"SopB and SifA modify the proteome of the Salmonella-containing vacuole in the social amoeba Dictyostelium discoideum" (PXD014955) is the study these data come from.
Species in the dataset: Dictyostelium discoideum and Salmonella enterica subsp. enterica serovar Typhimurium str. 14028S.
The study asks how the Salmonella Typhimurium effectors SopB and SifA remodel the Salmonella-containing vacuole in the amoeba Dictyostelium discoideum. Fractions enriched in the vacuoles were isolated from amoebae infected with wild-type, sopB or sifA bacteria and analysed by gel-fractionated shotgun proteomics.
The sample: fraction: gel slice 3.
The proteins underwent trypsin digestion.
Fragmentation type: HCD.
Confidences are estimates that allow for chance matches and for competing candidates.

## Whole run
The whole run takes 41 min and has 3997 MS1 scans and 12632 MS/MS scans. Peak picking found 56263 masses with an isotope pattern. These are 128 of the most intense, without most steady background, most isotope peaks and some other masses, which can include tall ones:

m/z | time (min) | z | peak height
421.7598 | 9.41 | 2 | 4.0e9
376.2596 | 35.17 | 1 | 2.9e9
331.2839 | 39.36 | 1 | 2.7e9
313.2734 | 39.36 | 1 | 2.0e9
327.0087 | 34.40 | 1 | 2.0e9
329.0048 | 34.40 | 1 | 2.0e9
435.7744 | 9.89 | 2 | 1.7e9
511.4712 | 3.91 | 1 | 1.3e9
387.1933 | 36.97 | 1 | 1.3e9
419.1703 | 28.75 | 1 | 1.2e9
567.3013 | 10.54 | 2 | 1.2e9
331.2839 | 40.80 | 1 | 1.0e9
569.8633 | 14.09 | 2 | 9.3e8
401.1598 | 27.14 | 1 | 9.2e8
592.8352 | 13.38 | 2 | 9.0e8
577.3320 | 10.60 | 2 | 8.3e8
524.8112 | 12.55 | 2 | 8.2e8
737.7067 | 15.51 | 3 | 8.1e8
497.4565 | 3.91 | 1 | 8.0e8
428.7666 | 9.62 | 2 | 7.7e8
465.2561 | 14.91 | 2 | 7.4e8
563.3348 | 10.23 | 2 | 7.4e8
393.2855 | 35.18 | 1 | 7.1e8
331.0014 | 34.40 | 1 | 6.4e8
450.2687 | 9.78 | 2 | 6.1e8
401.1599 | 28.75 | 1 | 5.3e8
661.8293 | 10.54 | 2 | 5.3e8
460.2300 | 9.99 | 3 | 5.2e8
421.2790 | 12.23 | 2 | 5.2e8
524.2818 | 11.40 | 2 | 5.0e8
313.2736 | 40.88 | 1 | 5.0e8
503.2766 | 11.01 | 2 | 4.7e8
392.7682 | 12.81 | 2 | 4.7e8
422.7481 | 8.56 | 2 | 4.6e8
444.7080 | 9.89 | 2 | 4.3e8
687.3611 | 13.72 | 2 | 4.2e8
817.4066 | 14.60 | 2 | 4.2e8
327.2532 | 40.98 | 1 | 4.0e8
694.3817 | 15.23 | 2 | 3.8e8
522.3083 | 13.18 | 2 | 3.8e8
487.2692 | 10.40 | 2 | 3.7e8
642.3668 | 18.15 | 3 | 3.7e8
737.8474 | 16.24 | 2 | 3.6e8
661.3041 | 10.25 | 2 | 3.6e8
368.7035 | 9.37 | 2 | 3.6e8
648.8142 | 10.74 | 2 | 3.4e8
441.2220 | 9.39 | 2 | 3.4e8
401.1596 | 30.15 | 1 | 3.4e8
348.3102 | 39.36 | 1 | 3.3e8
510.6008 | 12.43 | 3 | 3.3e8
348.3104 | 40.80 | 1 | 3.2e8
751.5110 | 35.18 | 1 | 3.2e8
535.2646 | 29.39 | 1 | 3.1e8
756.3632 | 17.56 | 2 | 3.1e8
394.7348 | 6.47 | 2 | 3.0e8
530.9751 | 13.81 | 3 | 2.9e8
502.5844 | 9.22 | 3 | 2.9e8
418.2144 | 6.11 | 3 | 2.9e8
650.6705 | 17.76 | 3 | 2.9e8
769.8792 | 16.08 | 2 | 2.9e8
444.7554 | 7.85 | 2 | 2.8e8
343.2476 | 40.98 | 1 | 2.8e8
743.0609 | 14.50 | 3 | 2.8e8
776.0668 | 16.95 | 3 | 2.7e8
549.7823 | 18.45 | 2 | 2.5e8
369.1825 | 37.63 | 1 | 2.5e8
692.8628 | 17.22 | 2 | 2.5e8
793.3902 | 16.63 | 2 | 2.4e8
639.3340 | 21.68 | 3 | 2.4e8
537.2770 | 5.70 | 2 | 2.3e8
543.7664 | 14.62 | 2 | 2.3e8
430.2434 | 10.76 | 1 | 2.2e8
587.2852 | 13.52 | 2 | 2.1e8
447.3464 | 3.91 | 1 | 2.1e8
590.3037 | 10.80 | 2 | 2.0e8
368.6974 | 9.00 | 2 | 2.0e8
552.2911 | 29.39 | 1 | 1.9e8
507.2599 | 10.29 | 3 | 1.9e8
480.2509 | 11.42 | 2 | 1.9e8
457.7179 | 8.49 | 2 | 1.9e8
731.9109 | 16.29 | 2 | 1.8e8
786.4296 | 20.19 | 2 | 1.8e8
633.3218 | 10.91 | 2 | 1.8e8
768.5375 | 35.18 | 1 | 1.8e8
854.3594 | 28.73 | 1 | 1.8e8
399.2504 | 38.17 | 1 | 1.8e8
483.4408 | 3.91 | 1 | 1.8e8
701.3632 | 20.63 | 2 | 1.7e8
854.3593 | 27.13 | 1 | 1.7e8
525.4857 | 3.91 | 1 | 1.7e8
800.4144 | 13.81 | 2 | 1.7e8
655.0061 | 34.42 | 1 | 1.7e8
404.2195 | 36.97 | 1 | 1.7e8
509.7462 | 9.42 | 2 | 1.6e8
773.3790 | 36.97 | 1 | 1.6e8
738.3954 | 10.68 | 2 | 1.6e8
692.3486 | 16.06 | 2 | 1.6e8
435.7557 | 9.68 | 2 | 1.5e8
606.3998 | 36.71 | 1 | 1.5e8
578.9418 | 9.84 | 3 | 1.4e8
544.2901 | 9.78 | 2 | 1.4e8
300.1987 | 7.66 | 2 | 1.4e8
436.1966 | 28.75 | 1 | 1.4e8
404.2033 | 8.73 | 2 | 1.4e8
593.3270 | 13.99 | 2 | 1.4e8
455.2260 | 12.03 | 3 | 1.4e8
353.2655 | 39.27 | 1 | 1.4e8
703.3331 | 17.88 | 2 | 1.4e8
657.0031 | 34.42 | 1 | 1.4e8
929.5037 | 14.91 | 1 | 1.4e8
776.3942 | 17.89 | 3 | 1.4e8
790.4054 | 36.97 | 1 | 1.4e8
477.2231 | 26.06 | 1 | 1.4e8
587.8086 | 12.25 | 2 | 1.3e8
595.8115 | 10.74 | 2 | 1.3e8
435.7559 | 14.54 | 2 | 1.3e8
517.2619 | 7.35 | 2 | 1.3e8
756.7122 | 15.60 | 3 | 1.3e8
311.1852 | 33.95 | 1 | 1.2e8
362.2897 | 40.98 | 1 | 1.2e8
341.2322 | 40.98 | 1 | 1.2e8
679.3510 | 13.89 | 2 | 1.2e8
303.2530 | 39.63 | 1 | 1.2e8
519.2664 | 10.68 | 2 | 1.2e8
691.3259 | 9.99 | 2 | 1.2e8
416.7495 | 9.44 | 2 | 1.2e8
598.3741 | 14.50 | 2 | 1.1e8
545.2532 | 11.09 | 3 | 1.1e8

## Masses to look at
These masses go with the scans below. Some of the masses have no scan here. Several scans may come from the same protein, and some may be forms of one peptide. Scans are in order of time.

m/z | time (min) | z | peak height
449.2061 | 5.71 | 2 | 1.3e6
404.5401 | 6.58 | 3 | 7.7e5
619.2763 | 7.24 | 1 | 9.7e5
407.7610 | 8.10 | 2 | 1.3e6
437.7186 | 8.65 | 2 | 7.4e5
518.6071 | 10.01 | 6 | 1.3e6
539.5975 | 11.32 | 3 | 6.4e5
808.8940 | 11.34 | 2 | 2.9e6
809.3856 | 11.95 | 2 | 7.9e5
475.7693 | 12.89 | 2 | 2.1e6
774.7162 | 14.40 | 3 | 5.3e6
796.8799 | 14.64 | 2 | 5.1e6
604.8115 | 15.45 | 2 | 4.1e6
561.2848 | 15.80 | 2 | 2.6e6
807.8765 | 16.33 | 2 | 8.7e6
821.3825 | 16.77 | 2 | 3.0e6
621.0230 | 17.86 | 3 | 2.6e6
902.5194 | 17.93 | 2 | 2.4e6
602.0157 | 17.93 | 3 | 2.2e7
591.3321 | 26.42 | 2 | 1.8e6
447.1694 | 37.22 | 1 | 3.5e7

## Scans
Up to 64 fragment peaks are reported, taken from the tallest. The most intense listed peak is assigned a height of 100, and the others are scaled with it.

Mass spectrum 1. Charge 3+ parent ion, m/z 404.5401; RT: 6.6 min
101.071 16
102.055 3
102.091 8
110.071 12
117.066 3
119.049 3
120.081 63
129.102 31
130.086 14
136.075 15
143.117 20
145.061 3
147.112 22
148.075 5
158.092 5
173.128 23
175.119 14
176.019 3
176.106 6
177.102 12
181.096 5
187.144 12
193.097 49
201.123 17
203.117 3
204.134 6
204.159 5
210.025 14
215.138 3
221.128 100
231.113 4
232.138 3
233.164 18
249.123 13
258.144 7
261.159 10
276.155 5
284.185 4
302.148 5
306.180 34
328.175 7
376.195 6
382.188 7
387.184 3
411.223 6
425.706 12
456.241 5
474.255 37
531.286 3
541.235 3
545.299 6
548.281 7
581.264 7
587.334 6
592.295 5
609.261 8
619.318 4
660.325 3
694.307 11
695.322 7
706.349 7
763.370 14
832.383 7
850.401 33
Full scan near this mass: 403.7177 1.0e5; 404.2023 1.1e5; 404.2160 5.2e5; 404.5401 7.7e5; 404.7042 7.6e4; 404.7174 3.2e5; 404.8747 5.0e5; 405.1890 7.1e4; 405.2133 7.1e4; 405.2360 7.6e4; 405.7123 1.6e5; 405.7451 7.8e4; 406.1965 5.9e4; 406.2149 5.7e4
Likeliest peptide: TFISGSAHTYK 99%
Fragment matches: 110.071: imm H, 117.066: int. SG-CO, 120.081: imm F, 129.102: y1-H2O, 130.086: y1-NH3, 136.075: imm Y, 145.061: int. SG, 147.112: y1, 173.128: int. IS-CO, 201.123: int. IS, 221.128: a2, 231.113: b2-H2O, 233.164: int. FI-CO, 249.123: b2, 258.144: int. ISG, 261.159: int. FI, 382.188: y7++, 411.223: y3, 425.706: y8++, 548.281: y4, 619.318: y5, 706.349: y6, 763.370: y7, 850.401: y8

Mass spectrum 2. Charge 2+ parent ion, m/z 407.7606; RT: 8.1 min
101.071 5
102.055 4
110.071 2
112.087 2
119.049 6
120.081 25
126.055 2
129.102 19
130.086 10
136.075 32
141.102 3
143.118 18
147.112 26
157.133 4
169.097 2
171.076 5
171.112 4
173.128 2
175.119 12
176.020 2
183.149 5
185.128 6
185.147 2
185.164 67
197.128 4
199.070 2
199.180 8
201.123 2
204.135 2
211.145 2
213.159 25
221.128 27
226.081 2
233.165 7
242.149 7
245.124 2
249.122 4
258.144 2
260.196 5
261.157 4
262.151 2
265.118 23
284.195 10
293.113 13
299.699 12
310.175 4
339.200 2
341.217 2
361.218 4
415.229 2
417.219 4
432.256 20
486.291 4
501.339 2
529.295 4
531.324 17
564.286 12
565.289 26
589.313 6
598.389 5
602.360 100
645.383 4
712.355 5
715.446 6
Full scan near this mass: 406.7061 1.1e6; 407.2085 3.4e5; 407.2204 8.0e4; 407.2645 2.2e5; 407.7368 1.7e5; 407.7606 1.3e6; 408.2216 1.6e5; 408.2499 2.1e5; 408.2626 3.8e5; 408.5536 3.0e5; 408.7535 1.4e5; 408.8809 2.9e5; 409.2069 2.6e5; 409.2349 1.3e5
Likeliest peptide: VIAVAVSR 99%
Fragment matches: 112.087: imm R-NH3, 143.118: int. AV-CO, 157.133: int. IA-CO, 171.112: int. AV, 175.119: y1, 185.128: int. IA, 185.164: a2, 213.159: b2, 242.149: int. AVA, 245.124: y2-NH3, 258.144: int. AVS, 262.151: y2, 284.195: b3, 341.217: int. AVAV, 361.218: y3, 415.229: y4-NH3, 432.256: y4, 531.324: y5, 602.360: y6, 715.446: y7

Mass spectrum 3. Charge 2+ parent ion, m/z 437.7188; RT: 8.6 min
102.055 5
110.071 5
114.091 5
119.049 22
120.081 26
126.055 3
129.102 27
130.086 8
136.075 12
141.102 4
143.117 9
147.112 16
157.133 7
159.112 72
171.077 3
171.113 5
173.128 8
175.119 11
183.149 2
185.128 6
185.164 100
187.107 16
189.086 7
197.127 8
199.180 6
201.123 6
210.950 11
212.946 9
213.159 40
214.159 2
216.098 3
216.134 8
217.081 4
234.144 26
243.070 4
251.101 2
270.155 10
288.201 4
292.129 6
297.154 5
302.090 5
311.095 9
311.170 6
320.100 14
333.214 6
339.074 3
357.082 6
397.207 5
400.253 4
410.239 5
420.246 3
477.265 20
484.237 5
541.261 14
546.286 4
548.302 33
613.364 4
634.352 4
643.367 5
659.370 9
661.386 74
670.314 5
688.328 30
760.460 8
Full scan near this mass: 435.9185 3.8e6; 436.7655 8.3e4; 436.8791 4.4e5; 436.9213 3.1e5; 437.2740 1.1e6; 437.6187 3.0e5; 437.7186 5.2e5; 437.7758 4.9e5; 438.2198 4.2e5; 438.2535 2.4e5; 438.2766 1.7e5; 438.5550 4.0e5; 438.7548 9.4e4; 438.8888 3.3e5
Likeliest peptide: SVFGSYSK 99%
Fragment matches: 120.081: imm F, 129.102: y1-H2O, 130.086: y1-NH3, 136.075: imm Y, 147.112: y1, 159.112: a2, 187.107: b2, 216.134: y2-H2O, 234.144: y2, 292.129: int. FGS, 397.207: y3, 484.237: y4, 541.261: y5, 670.314: y6-H2O, 688.328: y6

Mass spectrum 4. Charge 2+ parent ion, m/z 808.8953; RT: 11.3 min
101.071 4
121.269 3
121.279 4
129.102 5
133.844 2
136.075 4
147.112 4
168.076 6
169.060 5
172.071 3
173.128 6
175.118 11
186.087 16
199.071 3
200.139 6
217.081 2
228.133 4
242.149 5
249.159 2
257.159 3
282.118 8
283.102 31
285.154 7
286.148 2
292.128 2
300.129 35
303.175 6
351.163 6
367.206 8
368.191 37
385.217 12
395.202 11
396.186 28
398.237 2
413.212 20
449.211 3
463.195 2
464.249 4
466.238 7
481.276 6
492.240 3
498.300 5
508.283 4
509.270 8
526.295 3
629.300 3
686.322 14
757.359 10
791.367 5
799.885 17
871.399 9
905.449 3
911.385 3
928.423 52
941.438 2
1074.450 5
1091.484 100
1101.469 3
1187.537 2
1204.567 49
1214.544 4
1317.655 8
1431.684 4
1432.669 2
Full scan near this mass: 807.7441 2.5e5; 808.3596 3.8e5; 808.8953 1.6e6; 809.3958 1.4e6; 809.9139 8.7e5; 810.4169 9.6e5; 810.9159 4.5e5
Likeliest peptide: QGNIIYGNAGYYQR 99%
Fragment matches: 101.071: a1, 136.075: imm Y, 168.076: b2-H2O, 169.060: b2-NH3, 172.071: int. GN, 175.118: y1, 186.087: b2, 200.139: int. NI-CO, 228.133: int. NI, 282.118: b3-H2O, 283.102: b3-NH3, 285.154: int. GNI, 286.148: y2-NH3, 292.128: int. YQ, 300.129: b3, 303.175: y2, 385.217: a4, 395.202: b4-H2O, 396.186: b4-NH3, 398.237: int. GNII, 413.212: b4, 449.211: y3-NH3, 466.238: y3, 498.300: a5, 508.283: b5-H2O, 509.270: b5-NH3, 526.295: b5, 629.300: y4, 686.322: y5, 757.359: y6, 799.885: p-H2O++, 871.399: y7, 928.423: y8, 1074.450: y9-NH3, 1091.484: y9, 1187.537: y10-NH3, 1204.567: y10, 1317.655: y11, 1431.684: y12

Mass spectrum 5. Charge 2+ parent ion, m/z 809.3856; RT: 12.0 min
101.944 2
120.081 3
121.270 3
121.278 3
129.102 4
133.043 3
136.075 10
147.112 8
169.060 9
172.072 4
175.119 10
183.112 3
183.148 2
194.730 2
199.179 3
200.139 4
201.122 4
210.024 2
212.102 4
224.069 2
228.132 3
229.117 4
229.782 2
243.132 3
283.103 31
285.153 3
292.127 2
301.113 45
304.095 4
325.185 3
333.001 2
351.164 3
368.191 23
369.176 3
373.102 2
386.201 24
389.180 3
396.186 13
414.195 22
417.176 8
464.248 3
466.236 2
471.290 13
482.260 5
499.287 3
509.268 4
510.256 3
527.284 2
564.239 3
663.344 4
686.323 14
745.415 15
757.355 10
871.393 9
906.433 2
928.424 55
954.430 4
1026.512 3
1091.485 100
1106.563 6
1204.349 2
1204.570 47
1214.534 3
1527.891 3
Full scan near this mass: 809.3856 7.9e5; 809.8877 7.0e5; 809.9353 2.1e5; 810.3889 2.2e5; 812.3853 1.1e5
Relative to scan 4, the neutral mass is about 0.98 Da heavier. Recurring here: that scan's y1, y3, y5, y6, y7, y8, y9 and y10. Moved by the same mass: scan 4's b3 to 301.113, b4 to 414.195, b5 to 527.284.
Likeliest peptide: Q[Deamidated]GNIIYGNAGYYQR 90%; or QGN[Deamidated]IIYGNAGYYQR 10%
Same sequence; the site is what is uncertain.
Fragment matches, assuming the first: 136.075: imm Y, 169.060: b2-H2O, 172.072: int. GN, 175.119: y1, 200.139: int. NI-CO, 228.132: int. NI, 283.103: b3-H2O, 285.153: int. GNI, 292.127: int. YQ, 301.113: b3, 386.201: a4, 396.186: b4-H2O, 414.195: b4, 466.236: y3, 499.287: a5, 509.268: b5-H2O, 510.256: b5-NH3, 527.284: b5, 686.323: y5, 757.355: y6, 871.393: y7, 928.424: y8, 1091.485: y9, 1204.570: y10

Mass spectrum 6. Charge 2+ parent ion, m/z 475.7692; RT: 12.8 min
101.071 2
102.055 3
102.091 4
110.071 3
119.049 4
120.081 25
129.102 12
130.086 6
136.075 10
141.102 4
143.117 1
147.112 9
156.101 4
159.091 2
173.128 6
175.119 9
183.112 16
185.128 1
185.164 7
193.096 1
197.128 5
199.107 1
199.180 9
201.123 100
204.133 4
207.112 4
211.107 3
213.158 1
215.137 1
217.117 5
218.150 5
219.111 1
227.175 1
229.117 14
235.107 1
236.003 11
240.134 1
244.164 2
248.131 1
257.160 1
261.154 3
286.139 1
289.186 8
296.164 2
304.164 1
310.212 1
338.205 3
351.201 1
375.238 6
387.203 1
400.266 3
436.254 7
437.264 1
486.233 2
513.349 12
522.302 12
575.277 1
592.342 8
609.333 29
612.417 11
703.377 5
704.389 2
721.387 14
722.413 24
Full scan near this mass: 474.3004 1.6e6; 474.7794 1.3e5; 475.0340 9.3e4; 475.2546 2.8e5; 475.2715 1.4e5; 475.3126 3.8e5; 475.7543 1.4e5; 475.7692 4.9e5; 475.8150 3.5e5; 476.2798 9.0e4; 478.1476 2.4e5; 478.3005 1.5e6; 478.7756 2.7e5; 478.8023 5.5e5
Likeliest peptide: EVLSFTVR 85%
Fragment matches: 102.055: a1, 120.081: imm F, 175.119: y1, 185.164: int. VL-CO, 201.123: a2, 207.112: int. SF-CO, 211.107: b2-H2O, 213.158: int. VL, 229.117: b2, 235.107: int. SF, 257.160: y2-NH3, 296.164: y5-H2O++, 375.238: y3, 522.302: y4, 609.333: y5, 722.413: y6
Probable co-eluting peptide: DIEGVFAAK [z=2] - 147.112: y1, 218.150: y2, 289.186: y3, 436.254: y4, 592.342: y6, 721.387: y7

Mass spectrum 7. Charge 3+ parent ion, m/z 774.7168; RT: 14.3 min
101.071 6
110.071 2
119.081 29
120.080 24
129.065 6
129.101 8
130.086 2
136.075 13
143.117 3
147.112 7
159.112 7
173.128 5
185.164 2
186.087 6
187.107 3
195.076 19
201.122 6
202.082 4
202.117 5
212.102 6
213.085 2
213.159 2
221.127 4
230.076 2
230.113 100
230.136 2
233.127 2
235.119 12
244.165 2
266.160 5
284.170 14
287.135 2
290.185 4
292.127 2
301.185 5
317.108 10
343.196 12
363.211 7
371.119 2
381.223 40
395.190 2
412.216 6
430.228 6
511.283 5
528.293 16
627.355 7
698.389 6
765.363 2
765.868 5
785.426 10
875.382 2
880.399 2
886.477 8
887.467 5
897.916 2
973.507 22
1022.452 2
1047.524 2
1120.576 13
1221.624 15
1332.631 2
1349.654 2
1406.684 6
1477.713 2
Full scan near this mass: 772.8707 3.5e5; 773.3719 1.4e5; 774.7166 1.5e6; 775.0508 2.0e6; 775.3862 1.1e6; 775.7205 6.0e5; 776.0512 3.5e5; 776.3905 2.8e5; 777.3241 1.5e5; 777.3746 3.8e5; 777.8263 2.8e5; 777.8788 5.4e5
Likeliest peptide: TQISVSNDAGQTFSTSAVFPHK 99%
Fragment matches: 101.071: imm Q, 110.071: imm H, 120.080: imm F, 129.065: int. AG, 129.101: y1-H2O, 130.086: y1-NH3, 147.112: y1, 159.112: int. SV-CO, 173.128: int. IS-CO, 186.087: int. GQ, 187.107: int. SV, 201.122: int. IS, 202.082: int. SN, 202.117: a2, 212.102: b2-H2O, 213.085: b2-NH3, 230.076: int. ND, 230.113: b2, 235.119: int. PH, 266.160: y2-H2O, 284.170: y2, 287.135: int. GQT, 317.108: int. SND, 343.196: b3, 363.211: y3-H2O, 381.223: y3, 412.216: b4-H2O, 430.228: b4, 511.283: b5-H2O, 528.293: y4, 627.355: y5, 698.389: y6, 785.426: y7, 886.477: y8, 973.507: y9, 1120.576: y10, 1221.624: y11, 1406.684: y13

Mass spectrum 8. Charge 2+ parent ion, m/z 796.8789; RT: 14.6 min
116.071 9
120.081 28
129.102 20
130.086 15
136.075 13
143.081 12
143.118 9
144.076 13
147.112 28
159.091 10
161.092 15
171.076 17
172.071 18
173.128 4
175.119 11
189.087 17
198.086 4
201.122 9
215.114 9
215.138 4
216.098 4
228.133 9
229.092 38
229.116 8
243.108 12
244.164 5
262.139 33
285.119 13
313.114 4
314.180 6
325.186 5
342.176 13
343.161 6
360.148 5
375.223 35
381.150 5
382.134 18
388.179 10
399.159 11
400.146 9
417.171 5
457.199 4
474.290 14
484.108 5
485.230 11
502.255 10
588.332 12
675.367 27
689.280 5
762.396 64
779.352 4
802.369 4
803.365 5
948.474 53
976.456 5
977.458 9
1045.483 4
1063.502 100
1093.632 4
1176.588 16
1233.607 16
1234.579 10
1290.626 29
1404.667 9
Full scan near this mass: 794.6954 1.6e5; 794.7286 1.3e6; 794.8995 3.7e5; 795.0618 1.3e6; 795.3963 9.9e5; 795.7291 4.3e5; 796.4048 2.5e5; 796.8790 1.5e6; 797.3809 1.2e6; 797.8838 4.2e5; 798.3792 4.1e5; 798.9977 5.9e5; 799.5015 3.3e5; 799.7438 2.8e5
Likeliest peptide: STNGGIDWSSNVLDK 99%
Fragment matches: 129.102: y1-H2O, 130.086: y1-NH3, 144.076: int. NG-CO, 147.112: y1, 159.091: imm W, 161.092: a2, 171.076: b2-H2O, 172.071: int. NG, 189.087: b2, 198.086: int. TN-H2O, 201.122: int. ID-CO, 216.098: int. TN, 228.133: int. GGI, 229.092: int. NGG, 229.116: int. ID, 262.139: y2, 285.119: b3-H2O, 342.176: int. NGGI, 343.161: int. GGID, 360.148: b4, 375.223: y3, 388.179: int. SSNV, 399.159: b5-H2O, 400.146: b5-NH3, 417.171: b5, 474.290: y4, 588.332: y5, 675.367: y6, 762.396: y7, 948.474: y8, 1045.483: y9-H2O, 1063.502: y9, 1176.588: y10, 1233.607: y11, 1290.626: y12, 1404.667: y13

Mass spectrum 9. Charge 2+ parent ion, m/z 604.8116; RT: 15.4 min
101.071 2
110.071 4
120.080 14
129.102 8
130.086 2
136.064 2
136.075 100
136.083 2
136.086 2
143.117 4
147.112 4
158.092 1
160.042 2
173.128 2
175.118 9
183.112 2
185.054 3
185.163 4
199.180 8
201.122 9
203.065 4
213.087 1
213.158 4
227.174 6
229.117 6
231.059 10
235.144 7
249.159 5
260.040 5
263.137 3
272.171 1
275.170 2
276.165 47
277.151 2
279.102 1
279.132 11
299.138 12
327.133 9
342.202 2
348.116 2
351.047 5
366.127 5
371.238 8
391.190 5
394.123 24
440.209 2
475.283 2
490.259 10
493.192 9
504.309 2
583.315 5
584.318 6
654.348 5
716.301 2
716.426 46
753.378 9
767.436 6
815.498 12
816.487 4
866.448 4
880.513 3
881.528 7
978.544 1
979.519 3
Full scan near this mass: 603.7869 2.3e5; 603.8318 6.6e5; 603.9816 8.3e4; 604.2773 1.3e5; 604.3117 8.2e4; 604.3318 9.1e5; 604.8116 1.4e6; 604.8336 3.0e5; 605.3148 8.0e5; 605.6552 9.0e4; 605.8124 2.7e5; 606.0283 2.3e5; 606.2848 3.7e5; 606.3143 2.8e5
Likeliest peptide: DDYVLIVDTR 99%
Fragment matches: 136.075: imm Y, 158.092: y1-NH3, 175.118: y1, 185.163: int. VL-CO, 199.180: int. LI-CO, 203.065: a2, 213.158: int. VL, 227.174: int. LI, 231.059: b2, 235.144: int. YV-CO, 263.137: int. YV, 276.165: y2, 366.127: a3, 391.190: y3, 394.123: b3, 490.259: y4, 493.192: b4, 716.426: y6, 815.498: y7, 978.544: y8

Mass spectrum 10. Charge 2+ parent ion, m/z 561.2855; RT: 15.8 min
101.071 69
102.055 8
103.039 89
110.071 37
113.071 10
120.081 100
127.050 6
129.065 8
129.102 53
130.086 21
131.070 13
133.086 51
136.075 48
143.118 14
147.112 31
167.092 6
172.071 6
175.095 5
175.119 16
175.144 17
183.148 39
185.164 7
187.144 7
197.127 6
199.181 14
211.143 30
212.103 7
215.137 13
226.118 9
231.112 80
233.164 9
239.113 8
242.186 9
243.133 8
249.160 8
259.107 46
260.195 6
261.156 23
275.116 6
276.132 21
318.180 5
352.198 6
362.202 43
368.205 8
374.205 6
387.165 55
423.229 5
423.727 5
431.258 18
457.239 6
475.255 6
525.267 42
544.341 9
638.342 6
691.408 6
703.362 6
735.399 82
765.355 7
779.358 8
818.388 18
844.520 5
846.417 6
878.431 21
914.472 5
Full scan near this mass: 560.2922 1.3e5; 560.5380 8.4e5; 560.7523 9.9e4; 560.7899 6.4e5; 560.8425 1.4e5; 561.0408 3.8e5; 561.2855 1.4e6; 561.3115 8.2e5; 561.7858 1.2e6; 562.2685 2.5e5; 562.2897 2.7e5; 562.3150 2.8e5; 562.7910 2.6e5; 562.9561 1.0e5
Likeliest peptide: [Gln->pyro-Glu]-QFQPLYTNK 99%
Fragment matches: 101.071: imm Q, 120.081: imm F, 129.102: y1-H2O, 130.086: y1-NH3, 136.075: imm Y, 147.112: y1, 183.148: int. PL-CO, 211.143: int. PL, 226.118: int. QP, 231.112: a2, 259.107: b2, 261.156: y2, 276.132: int. FQ, 362.202: y3, 368.205: y6++, 374.205: int. PLY, 387.165: b3, 423.229: y7-H2O++, 423.727: y7-H2O++ M+1, 475.255: int. PLYT, 525.267: y4, 735.399: y6

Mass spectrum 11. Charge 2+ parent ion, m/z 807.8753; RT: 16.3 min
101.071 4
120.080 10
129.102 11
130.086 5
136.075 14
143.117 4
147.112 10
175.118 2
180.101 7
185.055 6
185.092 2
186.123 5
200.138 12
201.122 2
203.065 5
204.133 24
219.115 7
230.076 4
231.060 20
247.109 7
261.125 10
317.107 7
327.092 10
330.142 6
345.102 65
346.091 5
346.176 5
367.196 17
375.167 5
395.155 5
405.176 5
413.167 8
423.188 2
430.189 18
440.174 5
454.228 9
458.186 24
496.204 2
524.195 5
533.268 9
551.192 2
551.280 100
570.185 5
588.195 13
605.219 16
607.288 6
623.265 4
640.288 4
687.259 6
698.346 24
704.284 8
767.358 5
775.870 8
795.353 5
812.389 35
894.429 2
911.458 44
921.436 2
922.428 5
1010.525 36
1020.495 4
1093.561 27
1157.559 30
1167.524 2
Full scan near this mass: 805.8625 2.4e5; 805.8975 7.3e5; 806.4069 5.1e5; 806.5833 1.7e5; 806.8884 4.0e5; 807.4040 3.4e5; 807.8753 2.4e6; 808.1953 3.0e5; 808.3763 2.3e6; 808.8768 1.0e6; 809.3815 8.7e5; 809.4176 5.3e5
Likeliest peptide: DDNIM[Oxidation]VVNFPSYGK 99%
Fragment matches: 120.080: imm F, 129.102: y1-H2O, 130.086: y1-NH3, 136.075: imm Y, 147.112: y1, 185.092: int. PS, 186.123: y2-H2O, 203.065: a2, 204.133: y2, 219.115: int. M[Oxidation]V-CO, 230.076: int. DN, 231.060: b2, 247.109: int. M[Oxidation]V, 261.125: int. IM[Oxidation], 317.107: a3, 327.092: b3-H2O, 345.102: b3, 346.176: int. M[Oxidation]VV, 367.196: y3, 375.167: int. NIM[Oxidation], 405.176: int. PSYG, 430.189: a4, 440.174: b4-H2O, 454.228: y4, 458.186: b4, 533.268: y5-H2O, 551.280: y5, 588.195: b5-NH3, 605.219: b5, 640.288: b6-CH4SO, 687.259: b6-NH3, 698.346: y6, 704.284: b6, 775.870: p-CH4SO++, 812.389: y7, 894.429: y8-NH3, 911.458: y8, 1010.525: y9, 1093.561: y10-CH4SO, 1157.559: y10

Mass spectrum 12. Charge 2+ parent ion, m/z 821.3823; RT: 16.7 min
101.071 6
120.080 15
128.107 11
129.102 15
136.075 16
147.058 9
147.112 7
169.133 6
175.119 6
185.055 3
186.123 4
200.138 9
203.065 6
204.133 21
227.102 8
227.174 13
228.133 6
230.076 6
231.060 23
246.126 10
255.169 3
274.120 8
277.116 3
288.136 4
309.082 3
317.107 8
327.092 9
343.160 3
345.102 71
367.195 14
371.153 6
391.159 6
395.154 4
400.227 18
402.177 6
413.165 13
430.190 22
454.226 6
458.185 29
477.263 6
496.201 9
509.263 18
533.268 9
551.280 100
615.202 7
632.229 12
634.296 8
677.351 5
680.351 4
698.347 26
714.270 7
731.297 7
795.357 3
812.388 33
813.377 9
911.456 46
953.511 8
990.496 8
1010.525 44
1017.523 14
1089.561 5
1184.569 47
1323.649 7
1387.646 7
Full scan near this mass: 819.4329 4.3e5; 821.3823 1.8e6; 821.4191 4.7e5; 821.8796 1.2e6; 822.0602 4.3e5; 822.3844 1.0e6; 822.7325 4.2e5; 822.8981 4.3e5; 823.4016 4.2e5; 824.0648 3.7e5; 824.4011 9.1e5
Likeliest peptide: unassigned

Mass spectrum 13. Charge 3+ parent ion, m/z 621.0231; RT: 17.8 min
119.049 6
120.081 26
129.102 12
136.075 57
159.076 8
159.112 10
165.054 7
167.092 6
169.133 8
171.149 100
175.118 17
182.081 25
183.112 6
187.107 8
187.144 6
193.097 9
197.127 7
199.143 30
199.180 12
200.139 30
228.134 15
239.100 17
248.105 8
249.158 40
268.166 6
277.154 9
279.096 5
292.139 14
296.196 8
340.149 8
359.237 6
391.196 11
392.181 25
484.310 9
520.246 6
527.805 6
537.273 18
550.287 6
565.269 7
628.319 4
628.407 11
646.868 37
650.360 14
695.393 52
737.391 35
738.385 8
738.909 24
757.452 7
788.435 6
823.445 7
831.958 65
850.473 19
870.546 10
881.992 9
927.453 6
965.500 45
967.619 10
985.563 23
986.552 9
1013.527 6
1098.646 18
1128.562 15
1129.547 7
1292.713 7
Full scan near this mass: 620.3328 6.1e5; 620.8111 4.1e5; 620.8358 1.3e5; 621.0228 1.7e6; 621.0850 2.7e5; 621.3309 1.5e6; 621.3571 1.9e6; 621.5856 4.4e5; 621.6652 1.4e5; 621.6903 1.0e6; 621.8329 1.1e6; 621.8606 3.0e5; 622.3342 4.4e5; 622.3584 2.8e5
Likeliest peptide: VVSVSPH[Carbamidomethyl]LDIEGLVIAR 90%
Fragment matches: 171.149: a2, 175.118: y1, 199.143: b2, 268.166: b3-H2O, 359.237: y3, 520.246: int. PH[Carbamidomethyl]LD, 628.407: y6, 646.868: y11++, 695.393: y12++, 738.909: y13++, 757.452: y7, 788.435: y14++, 823.445: y15-NH3++, 831.958: y15++, 870.546: y8, 985.563: y9, 1098.646: y10, 1292.713: y11

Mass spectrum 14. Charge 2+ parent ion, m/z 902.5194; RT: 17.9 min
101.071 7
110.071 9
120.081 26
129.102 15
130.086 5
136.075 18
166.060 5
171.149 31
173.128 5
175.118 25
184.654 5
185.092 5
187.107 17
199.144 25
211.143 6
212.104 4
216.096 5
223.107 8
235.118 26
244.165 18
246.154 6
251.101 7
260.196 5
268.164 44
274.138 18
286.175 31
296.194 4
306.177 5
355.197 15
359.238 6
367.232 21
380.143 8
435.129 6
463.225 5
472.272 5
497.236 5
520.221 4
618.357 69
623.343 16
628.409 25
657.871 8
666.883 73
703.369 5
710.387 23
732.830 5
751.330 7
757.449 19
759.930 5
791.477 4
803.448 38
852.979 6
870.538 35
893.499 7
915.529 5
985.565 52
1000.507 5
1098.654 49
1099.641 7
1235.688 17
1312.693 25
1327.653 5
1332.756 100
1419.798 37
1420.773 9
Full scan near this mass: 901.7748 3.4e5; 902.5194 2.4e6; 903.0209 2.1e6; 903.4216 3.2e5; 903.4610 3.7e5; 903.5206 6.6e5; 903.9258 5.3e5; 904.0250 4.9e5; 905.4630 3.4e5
Against scan 13, the neutral mass is about 57.02 Da lighter. Shared peaks include scan 13's b2, y1, y3, y6, y7, y8, y9 and y10. Shifted by that mass, divided by the ion's charge: scan 13's y11++ to 618.357, y12++ to 666.883, y14++ to 759.930, y15++ to 803.448.
Likeliest peptide: VVSVSPHLDIEGLVIAR 99%
Fragment matches: 110.071: imm H, 171.149: a2, 175.118: y1, 185.092: int. SP, 187.107: int. VS, 199.144: b2, 235.118: int. PH, 246.154: y2, 268.164: b3-H2O, 274.138: int. SVS, 286.175: b3, 359.238: y3, 367.232: b4-H2O, 463.225: int. PHLD, 472.272: b5, 618.357: y11++, 628.409: y6, 657.871: y12-H2O++, 666.883: y12++, 757.449: y7, 759.930: y14++, 803.448: y15++, 852.979: y16++, 870.538: y8, 893.499: p-H2O++, 985.565: y9, 1098.654: y10, 1332.756: y12, 1419.798: y13

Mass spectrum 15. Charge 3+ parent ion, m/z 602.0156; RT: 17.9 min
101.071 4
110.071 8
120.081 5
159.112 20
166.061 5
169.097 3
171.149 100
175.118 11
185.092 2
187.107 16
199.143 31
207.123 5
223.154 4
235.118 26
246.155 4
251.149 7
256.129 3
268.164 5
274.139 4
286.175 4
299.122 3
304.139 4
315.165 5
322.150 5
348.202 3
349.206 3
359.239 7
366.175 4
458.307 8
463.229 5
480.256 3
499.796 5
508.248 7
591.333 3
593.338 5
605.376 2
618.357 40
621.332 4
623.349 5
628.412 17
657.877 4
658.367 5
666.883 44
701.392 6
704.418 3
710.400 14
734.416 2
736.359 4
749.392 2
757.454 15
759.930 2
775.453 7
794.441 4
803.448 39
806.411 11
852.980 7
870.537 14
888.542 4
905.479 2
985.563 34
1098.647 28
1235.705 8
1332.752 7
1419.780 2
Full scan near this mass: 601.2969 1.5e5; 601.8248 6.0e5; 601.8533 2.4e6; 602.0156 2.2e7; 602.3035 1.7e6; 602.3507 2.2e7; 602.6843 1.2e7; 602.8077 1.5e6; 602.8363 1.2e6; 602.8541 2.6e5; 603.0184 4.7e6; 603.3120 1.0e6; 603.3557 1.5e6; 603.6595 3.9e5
The same neutral mass as scan 14, in a different charge state and at about the same time. Recurring here: that scan's y10, y11++, y12, y12++, y13, y14++, y15++ and y16++.
Likeliest peptide: VVSVSPHLDIEGLVIAR 99%
Fragment matches: 110.071: imm H, 171.149: a2, 175.118: y1, 185.092: int. SP, 199.143: b2, 207.123: int. PH-CO, 223.154: int. HL-CO, 235.118: int. PH, 246.155: y2, 251.149: int. HL, 256.129: int. SVS-H2O, 268.164: b3-H2O, 274.139: int. SVS, 286.175: b3, 304.139: int. SPH-H2O, 322.150: int. SPH, 348.202: int. PHL, 359.239: y3, 366.175: int. HLD, 458.307: y4, 463.229: int. PHLD, 618.357: y11++, 628.412: y6, 657.877: y12-H2O++, 658.367: y12-NH3++, 666.883: y12++, 701.392: y13-H2O++, 710.400: y13++, 757.454: y7, 759.930: y14++, 794.441: y15-H2O++, 803.448: y15++, 852.980: y16++, 870.537: y8, 985.563: y9, 1098.647: y10, 1235.705: y11, 1332.752: y12, 1419.780: y13
Probable co-eluting peptide: SVQLAIEITTK [z=2] - 187.107: b2, 315.165: b3, 349.206: y3, 591.333: y5, 704.418: y6, 775.453: y7, 888.542: y8

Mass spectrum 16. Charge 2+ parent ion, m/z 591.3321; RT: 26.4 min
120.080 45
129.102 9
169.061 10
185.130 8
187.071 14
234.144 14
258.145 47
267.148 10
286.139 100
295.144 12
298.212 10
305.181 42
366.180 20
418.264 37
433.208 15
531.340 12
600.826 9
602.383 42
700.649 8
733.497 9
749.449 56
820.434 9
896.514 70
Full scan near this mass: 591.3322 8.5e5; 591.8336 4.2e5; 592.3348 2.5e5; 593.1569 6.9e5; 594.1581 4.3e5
Likeliest peptide: [Formyl]-SAVFFAILASK 85%
Fragment matches: 120.080: imm F, 129.102: y1-H2O, 169.061: b2-H2O, 187.071: b2, 234.144: y2, 258.145: a3, 267.148: int. FF-CO, 286.139: b3, 295.144: int. FF, 298.212: int. AIL, 305.181: y3, 366.180: int. FFA, 418.264: y4, 433.208: b4, 531.340: y5, 602.383: y6, 749.449: y7, 896.514: y8

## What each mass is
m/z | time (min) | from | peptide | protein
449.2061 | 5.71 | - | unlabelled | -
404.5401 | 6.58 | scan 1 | TFISGSAHTYK | Calcium-transporting ATPase (Q54PE8)
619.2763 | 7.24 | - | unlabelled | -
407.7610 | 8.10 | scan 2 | VIAVAVSR | Calcium-transporting ATPase (Q54PE8)
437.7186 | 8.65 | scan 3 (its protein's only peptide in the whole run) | SVFGSYSK | DDB_G0271238 (rests on one peptide)
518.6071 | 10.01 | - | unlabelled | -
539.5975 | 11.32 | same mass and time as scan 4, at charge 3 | QGNIIYGNAGYYQR | sort1
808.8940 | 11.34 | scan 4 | QGNIIYGNAGYYQR | sort1
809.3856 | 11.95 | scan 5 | Q[Deamidated]GNIIYGNAGYYQR (site uncertain) | sort1
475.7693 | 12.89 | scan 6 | EVLSFTVR | Calcium-transporting ATPase (Q54PE8)
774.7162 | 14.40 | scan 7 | TQISVSNDAGQTFSTSAVFPHK | sort1
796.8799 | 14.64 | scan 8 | STNGGIDWSSNVLDK | sort1
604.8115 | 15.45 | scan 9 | DDYVLIVDTR | sort1
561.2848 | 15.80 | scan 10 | [Gln->pyro-Glu]-QFQPLYTNK | sort1
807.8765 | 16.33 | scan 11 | DDNIM[Oxidation]VVNFPSYGK | sort1
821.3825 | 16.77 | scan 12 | unlabelled | -
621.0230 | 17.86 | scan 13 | VVSVSPH[Carbamidomethyl]LDIEGLVIAR | sort1
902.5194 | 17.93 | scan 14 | VVSVSPHLDIEGLVIAR | sort1
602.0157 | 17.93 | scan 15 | VVSVSPHLDIEGLVIAR | sort1
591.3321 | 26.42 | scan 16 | [Formyl]-SAVFFAILASK | sort1
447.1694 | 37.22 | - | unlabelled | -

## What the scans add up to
- Scans 1, 2 and 6: 3 peptides of Calcium-transporting ATPase (DDB_G0284605, Q54PE8). These scans cover residues 357-367, 378-385 and 521-528 of its 927 residues.
- Scans 4, 5, 7, 8, 9, 10, 11, 13, 14, 15 and 16: 8 peptides of PDZ domain-containing protein (sort1, Q54GL5). These scans cover residues 36-54, 62-143 and 188-198 of its 771 residues.